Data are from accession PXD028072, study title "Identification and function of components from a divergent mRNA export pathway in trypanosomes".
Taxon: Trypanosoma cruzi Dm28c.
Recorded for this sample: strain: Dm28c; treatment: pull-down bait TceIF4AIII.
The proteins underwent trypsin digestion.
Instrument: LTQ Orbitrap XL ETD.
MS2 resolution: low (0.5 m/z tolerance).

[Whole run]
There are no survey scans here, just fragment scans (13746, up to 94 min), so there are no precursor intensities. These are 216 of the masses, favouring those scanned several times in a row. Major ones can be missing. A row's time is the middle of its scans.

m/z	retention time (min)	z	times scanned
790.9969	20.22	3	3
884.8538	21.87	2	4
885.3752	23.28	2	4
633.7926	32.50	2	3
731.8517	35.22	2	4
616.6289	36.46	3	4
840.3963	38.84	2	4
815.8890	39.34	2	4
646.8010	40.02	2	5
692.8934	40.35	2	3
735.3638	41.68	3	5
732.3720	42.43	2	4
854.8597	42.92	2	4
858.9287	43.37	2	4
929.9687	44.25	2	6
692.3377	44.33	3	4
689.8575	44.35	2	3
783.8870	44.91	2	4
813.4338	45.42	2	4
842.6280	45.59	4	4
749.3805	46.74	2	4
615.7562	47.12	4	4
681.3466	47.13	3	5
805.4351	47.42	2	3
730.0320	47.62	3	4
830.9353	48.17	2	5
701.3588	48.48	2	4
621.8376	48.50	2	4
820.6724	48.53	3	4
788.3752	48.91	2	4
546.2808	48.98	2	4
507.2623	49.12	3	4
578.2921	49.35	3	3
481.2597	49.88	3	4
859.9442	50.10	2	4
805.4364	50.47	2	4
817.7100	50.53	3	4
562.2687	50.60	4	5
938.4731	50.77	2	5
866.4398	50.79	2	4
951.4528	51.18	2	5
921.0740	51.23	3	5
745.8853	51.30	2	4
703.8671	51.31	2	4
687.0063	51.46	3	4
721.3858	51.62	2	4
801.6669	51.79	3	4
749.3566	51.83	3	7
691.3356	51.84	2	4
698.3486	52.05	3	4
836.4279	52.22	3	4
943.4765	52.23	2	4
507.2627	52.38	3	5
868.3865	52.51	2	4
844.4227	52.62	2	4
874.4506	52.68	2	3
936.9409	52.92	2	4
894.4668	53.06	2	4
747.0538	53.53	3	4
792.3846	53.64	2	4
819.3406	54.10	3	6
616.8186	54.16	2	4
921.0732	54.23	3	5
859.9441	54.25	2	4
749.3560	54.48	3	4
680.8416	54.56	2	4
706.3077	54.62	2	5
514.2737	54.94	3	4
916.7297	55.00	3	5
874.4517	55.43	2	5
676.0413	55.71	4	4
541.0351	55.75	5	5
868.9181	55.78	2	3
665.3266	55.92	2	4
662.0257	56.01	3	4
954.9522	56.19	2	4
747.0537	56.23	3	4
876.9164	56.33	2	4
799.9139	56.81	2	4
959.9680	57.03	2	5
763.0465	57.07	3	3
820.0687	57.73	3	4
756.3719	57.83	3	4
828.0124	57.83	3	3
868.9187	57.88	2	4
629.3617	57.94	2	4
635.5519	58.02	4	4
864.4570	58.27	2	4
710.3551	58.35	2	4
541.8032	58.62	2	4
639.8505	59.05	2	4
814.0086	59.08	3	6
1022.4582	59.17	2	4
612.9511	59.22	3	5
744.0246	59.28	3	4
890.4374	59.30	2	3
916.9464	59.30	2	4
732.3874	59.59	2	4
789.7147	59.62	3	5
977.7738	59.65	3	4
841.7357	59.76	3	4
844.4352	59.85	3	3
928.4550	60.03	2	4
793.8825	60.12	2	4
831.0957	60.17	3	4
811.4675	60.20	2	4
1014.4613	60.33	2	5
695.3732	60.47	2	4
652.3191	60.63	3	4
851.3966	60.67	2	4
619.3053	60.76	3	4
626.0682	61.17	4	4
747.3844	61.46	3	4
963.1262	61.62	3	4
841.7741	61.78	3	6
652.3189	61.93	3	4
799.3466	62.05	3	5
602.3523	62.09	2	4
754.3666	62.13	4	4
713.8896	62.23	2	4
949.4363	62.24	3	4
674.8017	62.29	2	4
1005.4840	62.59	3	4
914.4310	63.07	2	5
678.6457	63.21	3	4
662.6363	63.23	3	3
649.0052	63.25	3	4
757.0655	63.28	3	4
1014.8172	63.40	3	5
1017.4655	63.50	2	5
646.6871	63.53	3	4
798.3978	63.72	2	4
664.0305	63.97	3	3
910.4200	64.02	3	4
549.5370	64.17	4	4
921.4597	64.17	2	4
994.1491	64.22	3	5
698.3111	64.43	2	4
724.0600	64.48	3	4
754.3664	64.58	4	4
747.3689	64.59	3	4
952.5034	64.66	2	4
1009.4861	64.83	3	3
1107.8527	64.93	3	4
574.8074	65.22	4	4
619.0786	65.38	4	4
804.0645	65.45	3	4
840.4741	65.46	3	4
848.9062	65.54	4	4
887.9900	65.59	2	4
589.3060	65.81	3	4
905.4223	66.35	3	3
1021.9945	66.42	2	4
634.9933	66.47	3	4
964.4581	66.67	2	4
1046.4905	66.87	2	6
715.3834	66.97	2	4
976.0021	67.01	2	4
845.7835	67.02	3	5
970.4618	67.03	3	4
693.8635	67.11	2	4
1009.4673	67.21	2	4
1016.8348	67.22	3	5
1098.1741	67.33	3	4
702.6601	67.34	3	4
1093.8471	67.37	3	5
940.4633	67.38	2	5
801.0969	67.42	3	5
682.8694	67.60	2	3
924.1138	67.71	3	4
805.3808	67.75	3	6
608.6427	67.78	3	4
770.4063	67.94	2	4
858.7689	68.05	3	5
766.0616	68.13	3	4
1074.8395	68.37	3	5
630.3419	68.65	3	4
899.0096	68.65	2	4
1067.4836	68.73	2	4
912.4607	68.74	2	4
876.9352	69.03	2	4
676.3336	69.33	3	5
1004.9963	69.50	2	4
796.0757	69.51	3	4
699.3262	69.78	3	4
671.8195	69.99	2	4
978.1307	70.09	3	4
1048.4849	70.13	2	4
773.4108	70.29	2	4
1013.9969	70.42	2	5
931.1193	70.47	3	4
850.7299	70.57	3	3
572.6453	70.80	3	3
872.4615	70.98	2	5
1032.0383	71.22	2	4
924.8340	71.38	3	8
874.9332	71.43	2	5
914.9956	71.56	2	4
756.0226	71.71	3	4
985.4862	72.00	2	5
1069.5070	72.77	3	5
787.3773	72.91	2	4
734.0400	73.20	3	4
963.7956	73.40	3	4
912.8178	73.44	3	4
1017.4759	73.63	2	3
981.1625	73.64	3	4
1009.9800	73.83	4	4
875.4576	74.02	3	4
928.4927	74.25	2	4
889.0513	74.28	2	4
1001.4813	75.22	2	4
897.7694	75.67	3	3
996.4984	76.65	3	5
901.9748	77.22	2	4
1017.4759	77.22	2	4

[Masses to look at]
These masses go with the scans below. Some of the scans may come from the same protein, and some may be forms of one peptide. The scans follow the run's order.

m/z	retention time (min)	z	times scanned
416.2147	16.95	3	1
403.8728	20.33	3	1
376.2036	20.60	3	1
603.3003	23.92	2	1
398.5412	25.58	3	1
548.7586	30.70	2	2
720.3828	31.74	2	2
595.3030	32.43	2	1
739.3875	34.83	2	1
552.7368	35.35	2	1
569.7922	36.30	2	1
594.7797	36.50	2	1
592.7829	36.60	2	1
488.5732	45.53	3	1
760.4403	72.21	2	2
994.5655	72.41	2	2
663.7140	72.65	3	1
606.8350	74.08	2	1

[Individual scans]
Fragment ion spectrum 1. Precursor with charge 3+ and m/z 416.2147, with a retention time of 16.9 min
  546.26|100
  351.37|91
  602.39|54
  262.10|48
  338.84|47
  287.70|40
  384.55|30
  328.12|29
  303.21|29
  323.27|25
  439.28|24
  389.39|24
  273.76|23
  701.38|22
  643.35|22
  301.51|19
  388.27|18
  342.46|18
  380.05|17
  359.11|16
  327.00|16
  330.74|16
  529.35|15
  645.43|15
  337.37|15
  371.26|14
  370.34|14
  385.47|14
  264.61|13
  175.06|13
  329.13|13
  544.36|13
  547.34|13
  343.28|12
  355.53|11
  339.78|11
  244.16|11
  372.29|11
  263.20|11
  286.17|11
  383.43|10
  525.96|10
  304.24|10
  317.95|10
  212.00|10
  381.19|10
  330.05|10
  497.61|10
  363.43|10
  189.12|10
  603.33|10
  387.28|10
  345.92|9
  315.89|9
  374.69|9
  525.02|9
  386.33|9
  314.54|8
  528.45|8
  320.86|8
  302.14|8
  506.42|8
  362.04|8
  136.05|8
What each peak is:
175.06  y1 +R
303.21  y2 +Q
546.26  y4 +QD
645.43  y5 +V
323.27  y5++
439.28  b4
602.39  b5 +Y
701.38  b6 +V
351.37  b6++
286.17  y2-NH3
136.05  immonium Y
547.34  y4 13C
603.33  b5 13C
Proposed peptide: RPNAYVQDQR [secure, 99%]
Source protein: Putative retrotransposon hot spot (RHS) protein (C4B63_289g10, A0A2V2UKQ7)

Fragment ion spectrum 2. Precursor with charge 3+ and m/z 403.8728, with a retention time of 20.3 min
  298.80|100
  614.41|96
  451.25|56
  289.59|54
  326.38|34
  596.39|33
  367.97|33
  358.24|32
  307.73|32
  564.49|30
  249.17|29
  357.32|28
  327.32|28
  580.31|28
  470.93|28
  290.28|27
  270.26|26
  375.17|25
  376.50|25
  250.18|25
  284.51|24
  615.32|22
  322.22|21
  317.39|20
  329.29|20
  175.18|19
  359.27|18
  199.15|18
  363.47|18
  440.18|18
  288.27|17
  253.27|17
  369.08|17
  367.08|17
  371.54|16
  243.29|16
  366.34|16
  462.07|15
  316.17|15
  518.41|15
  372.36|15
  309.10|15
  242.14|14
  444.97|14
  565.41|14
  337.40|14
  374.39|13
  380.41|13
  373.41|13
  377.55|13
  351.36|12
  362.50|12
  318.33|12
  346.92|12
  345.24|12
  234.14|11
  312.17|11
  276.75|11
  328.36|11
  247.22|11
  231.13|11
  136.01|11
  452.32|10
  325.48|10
What each peak is:
175.18  y1 +R
322.22  y2 +M[Oxidation]
451.25  y3 +E
614.41  y4 +Y
307.73  y4++
470.93  y7++ +PTQ
270.26  b2 +LR
596.39  b5 +PTQ
298.80  b5++
380.41  b6++ +Y
444.97  b7++ +E
518.41  b8++ +M[Oxidation]
452.32  y3 13C
615.32  y4 13C
Proposed peptide: LRPTQYEM[Oxidation]R [secure, 99%]
Source protein: urocanate hydratase (C4B63_11g40, A0A2V2VR98)

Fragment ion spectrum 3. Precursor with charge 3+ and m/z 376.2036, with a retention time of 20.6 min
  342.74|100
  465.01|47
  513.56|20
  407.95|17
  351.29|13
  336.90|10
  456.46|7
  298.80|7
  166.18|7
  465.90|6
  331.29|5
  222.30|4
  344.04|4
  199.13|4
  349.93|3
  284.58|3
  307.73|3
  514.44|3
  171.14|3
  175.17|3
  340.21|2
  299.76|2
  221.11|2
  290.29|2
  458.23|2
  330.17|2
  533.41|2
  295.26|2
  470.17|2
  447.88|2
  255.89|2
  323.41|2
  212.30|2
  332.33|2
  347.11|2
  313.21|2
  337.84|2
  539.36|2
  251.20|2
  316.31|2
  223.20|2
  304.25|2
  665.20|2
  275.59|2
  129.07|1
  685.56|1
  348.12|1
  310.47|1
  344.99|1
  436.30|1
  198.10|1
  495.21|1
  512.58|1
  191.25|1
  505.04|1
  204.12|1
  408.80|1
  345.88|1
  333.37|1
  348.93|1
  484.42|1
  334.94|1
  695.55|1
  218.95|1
What each peak is:
175.17  y1 +R
331.29  y2 +R
166.18  y2++
307.73  y5++ +PAD
351.29  y6++ +S
407.95  y7++ +L
465.01  y8++ +N
513.56  y9++ +P
342.74  y9+++
199.13  b2 +TP
295.26  b3-H2O
171.14  a2
336.90  y9-H2O+++ or y9-NH3+++
Proposed peptide: TPNLSPADRR [secure, 99%]
Source protein: urocanate hydratase (C4B63_11g40, A0A2V2VR98)

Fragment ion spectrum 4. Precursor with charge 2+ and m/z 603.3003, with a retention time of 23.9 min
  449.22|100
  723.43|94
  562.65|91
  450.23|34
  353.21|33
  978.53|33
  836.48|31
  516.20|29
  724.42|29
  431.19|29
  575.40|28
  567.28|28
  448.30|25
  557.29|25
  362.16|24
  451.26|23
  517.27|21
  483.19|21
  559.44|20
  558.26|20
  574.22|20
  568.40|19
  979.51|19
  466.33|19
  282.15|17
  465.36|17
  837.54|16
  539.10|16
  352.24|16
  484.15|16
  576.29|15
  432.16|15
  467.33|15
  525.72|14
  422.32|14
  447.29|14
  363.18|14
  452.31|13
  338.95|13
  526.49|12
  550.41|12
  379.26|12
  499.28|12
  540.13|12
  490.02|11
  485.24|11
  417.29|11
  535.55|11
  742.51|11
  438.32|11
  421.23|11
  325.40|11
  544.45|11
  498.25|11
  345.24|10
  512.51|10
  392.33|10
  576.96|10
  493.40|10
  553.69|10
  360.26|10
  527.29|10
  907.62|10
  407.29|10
What each peak is:
723.43  y6
836.48  y7 +I
907.62  y8 +A
978.53  y9 +A
490.02  y9++
282.15  b3-NH3
352.24  b4-H2O
353.21  b4-NH3
465.36  b5-H2O
466.33  b5-NH3
724.42  y6 13C
837.54  y7 13C
979.51  y9 13C
Proposed peptide: QVAAINEM[Oxidation]SAR [secure, 98%]
Source protein: urocanate hydratase (C4B63_11g40, A0A2V2VR98)

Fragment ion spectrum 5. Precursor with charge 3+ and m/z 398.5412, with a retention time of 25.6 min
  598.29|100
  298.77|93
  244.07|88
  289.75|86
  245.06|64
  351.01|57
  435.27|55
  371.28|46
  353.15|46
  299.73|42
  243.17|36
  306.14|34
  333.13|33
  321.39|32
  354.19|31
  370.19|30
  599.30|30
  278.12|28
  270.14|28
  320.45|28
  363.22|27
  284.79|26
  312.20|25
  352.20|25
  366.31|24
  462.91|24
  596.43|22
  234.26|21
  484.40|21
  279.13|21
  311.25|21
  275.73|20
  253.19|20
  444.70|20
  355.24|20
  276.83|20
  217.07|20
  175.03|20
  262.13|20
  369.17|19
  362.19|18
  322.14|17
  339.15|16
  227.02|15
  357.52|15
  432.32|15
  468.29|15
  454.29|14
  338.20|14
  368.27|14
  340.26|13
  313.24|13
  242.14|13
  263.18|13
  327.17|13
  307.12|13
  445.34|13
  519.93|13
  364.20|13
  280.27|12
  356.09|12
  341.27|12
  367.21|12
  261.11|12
Against scan 2, the neutral mass is about 15.99 Da lighter. The peaks in common include that scan's b2, b5, b5++, b7++ and y1. Moved by the same mass, divided by the ion's charge: scan 2's y2 to 306.14, y3 to 435.27, y4 to 598.29, y7++ to 462.91.
What each peak is:
175.03  y1 +R
306.14  y2 +M
435.27  y3 +E
598.29  y4 +Y
462.91  y7++ +PTQ
270.14  b2 +LR
468.29  b4 +PT
596.43  b5 +Q
298.77  b5++
444.70  b7++ +YE
599.30  y4 13C
Proposed peptide: LRPTQYEMR [secure, 99%]
Source protein: urocanate hydratase (C4B63_11g40, A0A2V2VR98)

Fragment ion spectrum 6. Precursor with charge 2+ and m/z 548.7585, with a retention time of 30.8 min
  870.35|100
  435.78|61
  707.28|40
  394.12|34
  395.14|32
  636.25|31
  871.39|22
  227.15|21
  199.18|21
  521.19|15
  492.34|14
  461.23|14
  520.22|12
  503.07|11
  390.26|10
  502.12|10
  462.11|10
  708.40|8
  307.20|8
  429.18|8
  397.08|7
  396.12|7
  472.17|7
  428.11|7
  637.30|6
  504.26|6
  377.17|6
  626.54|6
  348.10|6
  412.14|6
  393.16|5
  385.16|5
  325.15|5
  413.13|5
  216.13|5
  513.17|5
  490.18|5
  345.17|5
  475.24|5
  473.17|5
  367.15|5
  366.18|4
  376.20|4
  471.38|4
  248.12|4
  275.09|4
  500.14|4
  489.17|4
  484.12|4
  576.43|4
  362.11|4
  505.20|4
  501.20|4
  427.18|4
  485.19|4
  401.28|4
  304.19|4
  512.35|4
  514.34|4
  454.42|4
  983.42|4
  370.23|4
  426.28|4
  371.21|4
What each peak is:
521.19  y4
636.25  y5 +D
707.28  y6 +A
870.35  y7 +Y
435.78  y7++
983.42  y8 +L
492.34  y8++
227.15  b2 +IL
390.26  b3 +Y
461.23  b4 +A
576.43  b5 +D
199.18  a2
637.30  y5 13C
708.40  y6 13C
871.39  y7 13C
Proposed peptide: ILYADC[Carbamidomethyl]EGR [secure, 99%]
Source protein: urocanate hydratase (C4B63_11g40, A0A2V2VR98)

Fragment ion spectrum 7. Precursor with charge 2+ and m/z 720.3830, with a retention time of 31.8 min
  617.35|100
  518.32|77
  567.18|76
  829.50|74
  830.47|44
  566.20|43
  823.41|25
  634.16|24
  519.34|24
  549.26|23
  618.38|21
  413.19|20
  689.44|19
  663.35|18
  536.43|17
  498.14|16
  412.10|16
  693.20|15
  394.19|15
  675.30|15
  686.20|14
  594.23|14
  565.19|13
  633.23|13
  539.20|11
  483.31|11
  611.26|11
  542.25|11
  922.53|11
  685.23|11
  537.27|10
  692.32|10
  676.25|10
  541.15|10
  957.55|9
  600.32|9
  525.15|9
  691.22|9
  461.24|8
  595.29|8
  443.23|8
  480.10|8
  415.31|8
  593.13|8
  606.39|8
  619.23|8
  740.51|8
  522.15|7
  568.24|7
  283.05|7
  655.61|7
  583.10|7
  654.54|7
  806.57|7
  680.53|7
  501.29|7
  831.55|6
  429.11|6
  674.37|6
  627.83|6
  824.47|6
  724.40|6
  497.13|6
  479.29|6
What each peak is:
461.24  y4
518.32  y5 +G
617.35  y6 +V
829.50  y8 +LV
415.31  y8++
957.55  y9 +K
479.29  y9++
536.43  y10++ +N
483.31  b5
611.26  b6 +K
724.40  b7 +L
823.41  b8 +V
922.53  b9 +V
443.23  y4-H2O
501.29  y5-NH3
600.32  y6-NH3
594.23  b6-NH3
519.34  y5 13C
618.38  y6 13C
824.47  b8 13C
830.47  y8 13C
Proposed peptide: [Gln->pyro-Glu]-QAGENKLVVGSQAR [secure, 99%]
Source protein: urocanate hydratase (C4B63_11g40, A0A2V2VR98)

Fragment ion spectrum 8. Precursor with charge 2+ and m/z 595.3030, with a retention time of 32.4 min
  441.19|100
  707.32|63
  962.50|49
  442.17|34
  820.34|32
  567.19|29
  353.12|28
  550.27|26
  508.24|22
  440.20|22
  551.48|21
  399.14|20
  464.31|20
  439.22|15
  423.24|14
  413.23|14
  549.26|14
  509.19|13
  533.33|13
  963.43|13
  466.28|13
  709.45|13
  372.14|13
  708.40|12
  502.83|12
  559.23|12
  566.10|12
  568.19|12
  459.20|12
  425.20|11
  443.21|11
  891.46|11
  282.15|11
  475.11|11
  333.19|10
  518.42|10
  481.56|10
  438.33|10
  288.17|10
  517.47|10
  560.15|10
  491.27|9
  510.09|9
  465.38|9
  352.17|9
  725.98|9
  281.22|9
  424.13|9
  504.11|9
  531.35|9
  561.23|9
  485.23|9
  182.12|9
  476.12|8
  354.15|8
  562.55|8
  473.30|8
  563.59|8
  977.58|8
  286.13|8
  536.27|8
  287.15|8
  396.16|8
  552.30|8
Against scan 4, the neutral mass is about 15.99 Da lighter. Moved by the same mass: scan 4's y6 to 707.32, y7 to 820.34, y8 to 891.46, y9 to 962.50.
What each peak is:
333.19  y3 +SAR
464.31  y4 +M
707.32  y6 +NE
820.34  y7 +I
891.46  y8 +A
962.50  y9 +A
531.35  y10++ +V
281.22  b3-H2O
282.15  b3-NH3
352.17  b4-H2O
353.12  b4-NH3
466.28  b5-NH3
709.45  b7-NH3
354.15  b4-NH3 13C
963.43  y9 13C
Proposed peptide: QVAAINEMSAR [secure, 99%]
Source protein: urocanate hydratase (C4B63_11g40, A0A2V2VR98)

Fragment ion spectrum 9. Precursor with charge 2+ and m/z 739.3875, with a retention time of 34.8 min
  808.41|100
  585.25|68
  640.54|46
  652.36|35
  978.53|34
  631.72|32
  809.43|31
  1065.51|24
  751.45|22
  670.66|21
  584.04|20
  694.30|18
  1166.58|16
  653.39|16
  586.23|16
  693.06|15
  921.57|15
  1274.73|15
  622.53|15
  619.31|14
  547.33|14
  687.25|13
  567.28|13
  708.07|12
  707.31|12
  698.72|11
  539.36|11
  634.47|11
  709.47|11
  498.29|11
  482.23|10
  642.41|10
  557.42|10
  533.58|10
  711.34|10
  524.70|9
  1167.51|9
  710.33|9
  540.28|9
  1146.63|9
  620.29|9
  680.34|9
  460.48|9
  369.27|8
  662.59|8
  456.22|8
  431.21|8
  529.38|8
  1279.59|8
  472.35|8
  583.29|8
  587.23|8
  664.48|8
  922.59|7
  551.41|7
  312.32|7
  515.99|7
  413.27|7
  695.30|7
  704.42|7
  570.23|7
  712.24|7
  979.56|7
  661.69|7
What each peak is:
547.33  y6
694.30  y7 +M[Oxidation]
751.45  y8 +G
808.41  y9 +G
921.57  y10 +L
978.53  y11 +G
1065.51  y12 +S
533.58  y12++
1166.58  y13 +T
584.04  y13++
1279.59  y14 +L
640.54  y14++
312.32  b3 +VVL
413.27  b4 +T
557.42  b6 +SG
1146.63  b13
1274.73  b14 +Q
539.36  b6-H2O
652.36  b7-H2O
709.47  b8-H2O
472.35  a5
529.38  a6
642.41  a7
653.39  b7-H2O 13C
695.30  y7 13C
809.43  y9 13C
922.59  y10 13C
979.56  y11 13C
1167.51  y13 13C
Proposed peptide: VVLTSGLGGM[Oxidation]SGAQGK [secure, 99%]
Source protein: urocanate hydratase (C4B63_11g40, A0A2V2VR98)

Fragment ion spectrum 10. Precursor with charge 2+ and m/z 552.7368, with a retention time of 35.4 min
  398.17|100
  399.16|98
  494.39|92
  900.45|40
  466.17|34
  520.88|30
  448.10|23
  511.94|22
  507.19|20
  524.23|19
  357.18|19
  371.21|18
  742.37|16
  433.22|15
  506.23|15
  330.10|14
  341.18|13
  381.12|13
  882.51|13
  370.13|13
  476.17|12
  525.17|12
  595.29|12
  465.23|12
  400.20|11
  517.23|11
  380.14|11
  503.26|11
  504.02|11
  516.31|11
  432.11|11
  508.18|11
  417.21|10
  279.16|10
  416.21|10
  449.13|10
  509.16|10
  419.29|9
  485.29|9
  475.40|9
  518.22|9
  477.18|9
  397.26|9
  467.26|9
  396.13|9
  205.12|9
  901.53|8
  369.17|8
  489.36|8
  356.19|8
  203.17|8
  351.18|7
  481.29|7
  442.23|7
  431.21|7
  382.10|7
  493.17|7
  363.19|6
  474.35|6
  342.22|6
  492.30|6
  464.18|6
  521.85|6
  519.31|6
What each peak is:
351.18  y3 +GFK
466.17  y4 +D
595.29  y5 +E
742.37  y6 +F
900.45  y8 +GT
524.23  y9++ +M[Oxidation]
205.12  b2 +GM[Oxidation]
363.19  b4 +GT
492.30  b5-H2O
467.26  y4 13C
901.53  y8 13C
Proposed peptide: GM[Oxidation]GTFEDGFK [secure, 99%]
Source protein: Succinate--CoA ligase [ADP-forming] subunit beta, mitochondrial (C4B63_57g98, A0A2V2V0C8)

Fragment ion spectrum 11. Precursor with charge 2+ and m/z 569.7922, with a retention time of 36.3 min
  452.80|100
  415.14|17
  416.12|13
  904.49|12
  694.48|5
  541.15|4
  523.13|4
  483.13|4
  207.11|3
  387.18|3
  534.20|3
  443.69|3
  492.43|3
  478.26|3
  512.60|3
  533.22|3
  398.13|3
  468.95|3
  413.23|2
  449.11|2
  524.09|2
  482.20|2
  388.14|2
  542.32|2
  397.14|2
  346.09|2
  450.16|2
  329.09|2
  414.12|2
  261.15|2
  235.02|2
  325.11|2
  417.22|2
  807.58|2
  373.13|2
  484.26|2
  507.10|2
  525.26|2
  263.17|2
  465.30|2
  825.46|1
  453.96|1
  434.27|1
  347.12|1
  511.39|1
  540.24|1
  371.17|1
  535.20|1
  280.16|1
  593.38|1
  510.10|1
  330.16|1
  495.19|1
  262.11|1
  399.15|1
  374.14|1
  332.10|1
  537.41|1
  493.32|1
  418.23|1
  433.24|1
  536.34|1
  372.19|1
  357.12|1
What each peak is:
478.26  y4
694.48  y6 +TD
904.49  y8 +PI
452.80  y8++
207.11  a2
Proposed peptide: AYPITDYPAK [secure, 99%]
Source protein: urocanate hydratase (C4B63_11g40, A0A2V2VR98)

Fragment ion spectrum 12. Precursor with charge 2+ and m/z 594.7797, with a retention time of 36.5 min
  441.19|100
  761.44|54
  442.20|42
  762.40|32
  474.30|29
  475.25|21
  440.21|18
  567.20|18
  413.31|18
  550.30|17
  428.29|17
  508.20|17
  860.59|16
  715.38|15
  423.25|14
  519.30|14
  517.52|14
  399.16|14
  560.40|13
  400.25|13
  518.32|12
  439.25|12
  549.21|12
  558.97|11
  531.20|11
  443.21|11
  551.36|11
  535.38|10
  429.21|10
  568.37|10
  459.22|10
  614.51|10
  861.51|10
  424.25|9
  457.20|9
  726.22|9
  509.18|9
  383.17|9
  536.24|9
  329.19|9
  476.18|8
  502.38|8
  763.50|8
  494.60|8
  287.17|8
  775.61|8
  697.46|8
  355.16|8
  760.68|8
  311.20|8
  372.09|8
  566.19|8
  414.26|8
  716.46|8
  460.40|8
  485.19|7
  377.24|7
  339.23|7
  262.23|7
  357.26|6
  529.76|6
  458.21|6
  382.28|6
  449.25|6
What each peak is:
262.23  y2 +DK
377.24  y3 +D
474.30  y4 +P
761.44  y6 +WT
860.59  y7 +V
329.19  b4
428.29  b5 +V
715.38  b7 +WT
311.20  b4-H2O
697.46  b7-H2O
716.46  b7 13C
762.40  y6 13C
861.51  y7 13C
Proposed peptide: AGAEVWTPDDK [secure, 99%]
Source protein: urocanate hydratase (C4B63_11g40, A0A2V2VR98)

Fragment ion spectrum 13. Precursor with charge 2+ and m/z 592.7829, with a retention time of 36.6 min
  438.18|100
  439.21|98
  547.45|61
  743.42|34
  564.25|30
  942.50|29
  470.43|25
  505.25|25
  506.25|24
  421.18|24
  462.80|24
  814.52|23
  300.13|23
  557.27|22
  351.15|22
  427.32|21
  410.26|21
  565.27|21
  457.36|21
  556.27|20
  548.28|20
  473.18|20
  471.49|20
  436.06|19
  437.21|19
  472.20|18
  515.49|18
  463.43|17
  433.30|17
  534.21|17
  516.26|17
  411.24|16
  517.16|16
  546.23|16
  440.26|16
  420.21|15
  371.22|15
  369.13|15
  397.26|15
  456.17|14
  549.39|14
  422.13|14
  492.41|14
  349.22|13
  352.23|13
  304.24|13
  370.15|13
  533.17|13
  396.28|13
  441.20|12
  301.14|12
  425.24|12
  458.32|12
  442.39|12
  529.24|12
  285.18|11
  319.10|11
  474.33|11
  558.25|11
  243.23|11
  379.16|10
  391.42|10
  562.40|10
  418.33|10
What each peak is:
304.24  y2 +ER
433.30  y3 +E
743.42  y5 +YF
814.52  y6 +A
942.50  y7 +Q
243.23  b2 +LE
371.22  b3 +Q
425.24  b4-NH3
Proposed peptide: LEQAYFEER [favoured, 70%]
Source protein: Prolyl endopeptidase (TCDM_08245, V5B860), if the peptide is right

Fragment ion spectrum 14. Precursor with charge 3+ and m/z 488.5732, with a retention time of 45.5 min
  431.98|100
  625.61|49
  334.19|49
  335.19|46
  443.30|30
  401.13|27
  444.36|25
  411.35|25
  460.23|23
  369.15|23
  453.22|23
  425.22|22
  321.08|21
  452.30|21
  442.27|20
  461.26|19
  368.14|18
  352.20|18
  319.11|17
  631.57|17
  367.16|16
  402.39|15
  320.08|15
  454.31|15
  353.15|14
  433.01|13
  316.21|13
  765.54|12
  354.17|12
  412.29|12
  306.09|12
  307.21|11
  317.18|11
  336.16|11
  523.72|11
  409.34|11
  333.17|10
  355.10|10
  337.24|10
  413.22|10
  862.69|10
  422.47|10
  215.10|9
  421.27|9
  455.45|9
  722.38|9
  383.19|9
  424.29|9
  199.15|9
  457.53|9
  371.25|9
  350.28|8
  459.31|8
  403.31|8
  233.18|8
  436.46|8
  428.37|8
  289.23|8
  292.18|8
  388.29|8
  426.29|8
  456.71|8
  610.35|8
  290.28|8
What each peak is: no assignments
Proposed peptide: unknown

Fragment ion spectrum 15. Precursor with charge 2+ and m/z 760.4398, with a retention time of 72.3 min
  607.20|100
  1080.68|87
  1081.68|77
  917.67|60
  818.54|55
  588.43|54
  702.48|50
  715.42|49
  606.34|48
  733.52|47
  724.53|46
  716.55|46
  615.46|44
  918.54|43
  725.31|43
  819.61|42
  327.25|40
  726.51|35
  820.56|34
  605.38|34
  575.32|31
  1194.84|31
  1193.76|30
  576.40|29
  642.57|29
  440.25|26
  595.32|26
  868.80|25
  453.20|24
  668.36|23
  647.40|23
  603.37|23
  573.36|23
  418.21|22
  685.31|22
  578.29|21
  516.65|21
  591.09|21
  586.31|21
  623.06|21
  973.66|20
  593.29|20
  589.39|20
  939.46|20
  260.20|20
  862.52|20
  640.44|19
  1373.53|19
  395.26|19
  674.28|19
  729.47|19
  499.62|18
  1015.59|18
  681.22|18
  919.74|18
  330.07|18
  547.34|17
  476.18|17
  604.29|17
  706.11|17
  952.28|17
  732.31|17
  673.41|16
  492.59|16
What each peak is:
260.20  y2 +IK
418.21  y4 +TG
588.43  y6 +AV
818.54  y8 +TE
917.67  y9 +V
1080.68  y10 +Y
1193.76  y11 +L
327.25  b3 +VNL
440.25  b4 +L
603.37  b5 +Y
702.48  b6 +V
586.31  b5-NH3
589.39  y6 13C
918.54  y9 13C
Proposed peptide: VNLLYVTEAVTGIK [secure, 99%]
Source protein: Succinate--CoA ligase [ADP-forming] subunit beta, mitochondrial (C4B63_57g98, A0A2V2V0C8)

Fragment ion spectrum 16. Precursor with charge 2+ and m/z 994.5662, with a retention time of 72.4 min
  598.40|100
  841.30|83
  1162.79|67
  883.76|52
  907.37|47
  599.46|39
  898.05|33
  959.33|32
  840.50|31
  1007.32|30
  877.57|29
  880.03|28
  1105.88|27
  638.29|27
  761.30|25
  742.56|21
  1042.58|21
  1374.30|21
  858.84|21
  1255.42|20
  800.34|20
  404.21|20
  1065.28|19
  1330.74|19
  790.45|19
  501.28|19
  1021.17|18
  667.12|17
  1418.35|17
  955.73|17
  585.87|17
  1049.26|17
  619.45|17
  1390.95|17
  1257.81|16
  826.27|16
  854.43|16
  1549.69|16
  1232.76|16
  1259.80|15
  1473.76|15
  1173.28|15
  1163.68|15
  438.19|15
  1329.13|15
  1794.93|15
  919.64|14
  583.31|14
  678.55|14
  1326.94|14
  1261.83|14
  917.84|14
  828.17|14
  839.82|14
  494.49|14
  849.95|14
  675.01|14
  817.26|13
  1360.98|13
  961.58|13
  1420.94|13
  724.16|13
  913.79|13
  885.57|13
What each peak is:
404.21  y3 +PC[Carbamidomethyl]K
501.28  y4 +P
598.40  y5 +P
1105.88  y10
1162.79  y11 +G
1261.83  y12 +V
1360.98  y13 +V
1473.76  y14 +L
883.76  b9
1390.95  b14
790.45  y7-H2O
877.57  y8-H2O
1259.80  b13-H2O
599.46  y5 13C
1163.68  y11 13C
Proposed peptide: NVLTSLVVGIPSPLPPPC[Carbamidomethyl]K [probable, 90%]
Source protein: urocanate hydratase (C4B63_11g40, A0A2V2VR98)

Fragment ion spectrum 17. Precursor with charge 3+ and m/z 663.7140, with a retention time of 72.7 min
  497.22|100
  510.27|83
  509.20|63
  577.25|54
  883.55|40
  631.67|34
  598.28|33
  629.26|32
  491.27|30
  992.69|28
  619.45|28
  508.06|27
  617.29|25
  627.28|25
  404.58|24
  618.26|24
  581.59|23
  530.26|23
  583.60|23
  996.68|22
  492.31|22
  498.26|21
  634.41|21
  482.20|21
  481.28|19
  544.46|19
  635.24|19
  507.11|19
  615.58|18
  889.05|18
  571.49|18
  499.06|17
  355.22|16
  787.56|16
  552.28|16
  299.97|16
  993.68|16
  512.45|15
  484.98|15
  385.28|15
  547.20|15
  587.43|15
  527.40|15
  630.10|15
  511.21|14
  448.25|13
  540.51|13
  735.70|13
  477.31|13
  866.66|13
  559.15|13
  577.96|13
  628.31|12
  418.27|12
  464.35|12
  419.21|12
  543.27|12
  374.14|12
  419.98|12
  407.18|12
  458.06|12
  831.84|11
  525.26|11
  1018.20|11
What each peak is:
598.28  y5
992.69  y9
497.22  y9++
631.67  y12++ +VGI
831.84  y16++
883.55  b9
996.68  b10 +I
993.68  y9 13C
Proposed peptide: NVLTSLVVGIPSPLPPPC[Carbamidomethyl]K with an M+1 precursor [secure, 98%]
Source protein: urocanate hydratase (C4B63_11g40, A0A2V2VR98)

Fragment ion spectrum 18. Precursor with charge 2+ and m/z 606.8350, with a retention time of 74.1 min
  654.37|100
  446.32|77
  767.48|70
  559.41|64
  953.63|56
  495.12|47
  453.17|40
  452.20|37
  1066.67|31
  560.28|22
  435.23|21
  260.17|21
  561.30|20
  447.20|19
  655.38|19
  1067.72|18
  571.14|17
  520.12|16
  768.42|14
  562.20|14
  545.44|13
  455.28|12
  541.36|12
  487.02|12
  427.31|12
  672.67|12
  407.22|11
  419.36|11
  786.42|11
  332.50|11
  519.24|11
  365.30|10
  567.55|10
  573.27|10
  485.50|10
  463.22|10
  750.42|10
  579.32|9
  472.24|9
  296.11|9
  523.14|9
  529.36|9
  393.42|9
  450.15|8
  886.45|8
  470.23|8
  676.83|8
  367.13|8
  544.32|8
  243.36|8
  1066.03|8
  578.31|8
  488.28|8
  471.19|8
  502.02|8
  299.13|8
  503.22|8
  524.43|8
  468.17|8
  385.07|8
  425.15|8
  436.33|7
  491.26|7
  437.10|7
What each peak is:
260.17  y2 +IK
446.32  y3 +W
559.41  y4 +L
672.67  y5 +L
786.42  y6 +N
495.12  y8++ +SD
427.31  b4
654.37  b6 +NL
767.48  b7 +L
953.63  b8 +W
1066.67  b9 +I
243.36  y2-NH3
750.42  b7-NH3
541.36  b5 or y4-H2O
447.20  y3 13C
560.28  y4 13C
655.38  b6 13C
768.42  b7 13C
1067.72  b9 13C
Proposed peptide: [Gln->pyro-Glu]-QISDNLLWIK [secure, 99%]
Source protein: urocanate hydratase (C4B63_11g40, A0A2V2VR98)

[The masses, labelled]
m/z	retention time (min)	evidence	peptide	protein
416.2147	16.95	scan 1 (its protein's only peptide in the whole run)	RPNAYVQDQR	Putative retrotransposon hot spot (RHS) protein (A0A2V2UKQ7) (rests on one peptide)
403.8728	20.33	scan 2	LRPTQYEM[Oxidation]R	urocanate hydratase (A0A2V2VR98)
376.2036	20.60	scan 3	TPNLSPADRR	urocanate hydratase (A0A2V2VR98)
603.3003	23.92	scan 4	QVAAINEM[Oxidation]SAR	urocanate hydratase (A0A2V2VR98)
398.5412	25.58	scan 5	LRPTQYEMR	urocanate hydratase (A0A2V2VR98)
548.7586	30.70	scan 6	ILYADC[Carbamidomethyl]EGR	urocanate hydratase (A0A2V2VR98)
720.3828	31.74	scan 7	[Gln->pyro-Glu]-QAGENKLVVGSQAR	urocanate hydratase (A0A2V2VR98)
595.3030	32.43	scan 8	QVAAINEMSAR	urocanate hydratase (A0A2V2VR98)
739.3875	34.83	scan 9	VVLTSGLGGM[Oxidation]SGAQGK	urocanate hydratase (A0A2V2VR98)
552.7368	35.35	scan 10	GM[Oxidation]GTFEDGFK	Succinate--CoA ligase [ADP-forming] subunit beta, mitochondrial (A0A2V2V0C8)
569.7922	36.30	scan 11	AYPITDYPAK	urocanate hydratase (A0A2V2VR98)
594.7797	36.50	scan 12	AGAEVWTPDDK	urocanate hydratase (A0A2V2VR98)
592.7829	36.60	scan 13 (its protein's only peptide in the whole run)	LEQAYFEER (uncertain)	Prolyl endopeptidase (V5B860), if the peptide is right (rests on one peptide)
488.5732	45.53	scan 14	unlabelled	-
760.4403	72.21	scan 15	VNLLYVTEAVTGIK	Succinate--CoA ligase [ADP-forming] subunit beta, mitochondrial (A0A2V2V0C8)
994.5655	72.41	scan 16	NVLTSLVVGIPSPLPPPC[Carbamidomethyl]K	urocanate hydratase (A0A2V2VR98)
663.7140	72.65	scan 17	NVLTSLVVGIPSPLPPPC[Carbamidomethyl]K with an M+1 precursor	urocanate hydratase (A0A2V2VR98)
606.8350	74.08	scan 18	[Gln->pyro-Glu]-QISDNLLWIK	urocanate hydratase (A0A2V2VR98)

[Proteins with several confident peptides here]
- Scans 2, 3, 4, 5, 6, 7, 8, 9, 11, 12, 16, 17 and 18: 10 peptides of urocanate hydratase (C4B63_11g40, A0A2V2VR98). These scans cover residues 6-24, 37-46, 83-101, 248-263, 387-397, 415-425 and 490-522 of its 675 residues.
- Scans 10 and 15: 2 peptides of Succinate--CoA ligase [ADP-forming] subunit beta, mitochondrial (C4B63_57g98, A0A2V2V0C8). These scans cover residues 75-84 and 120-133 of its 418 residues.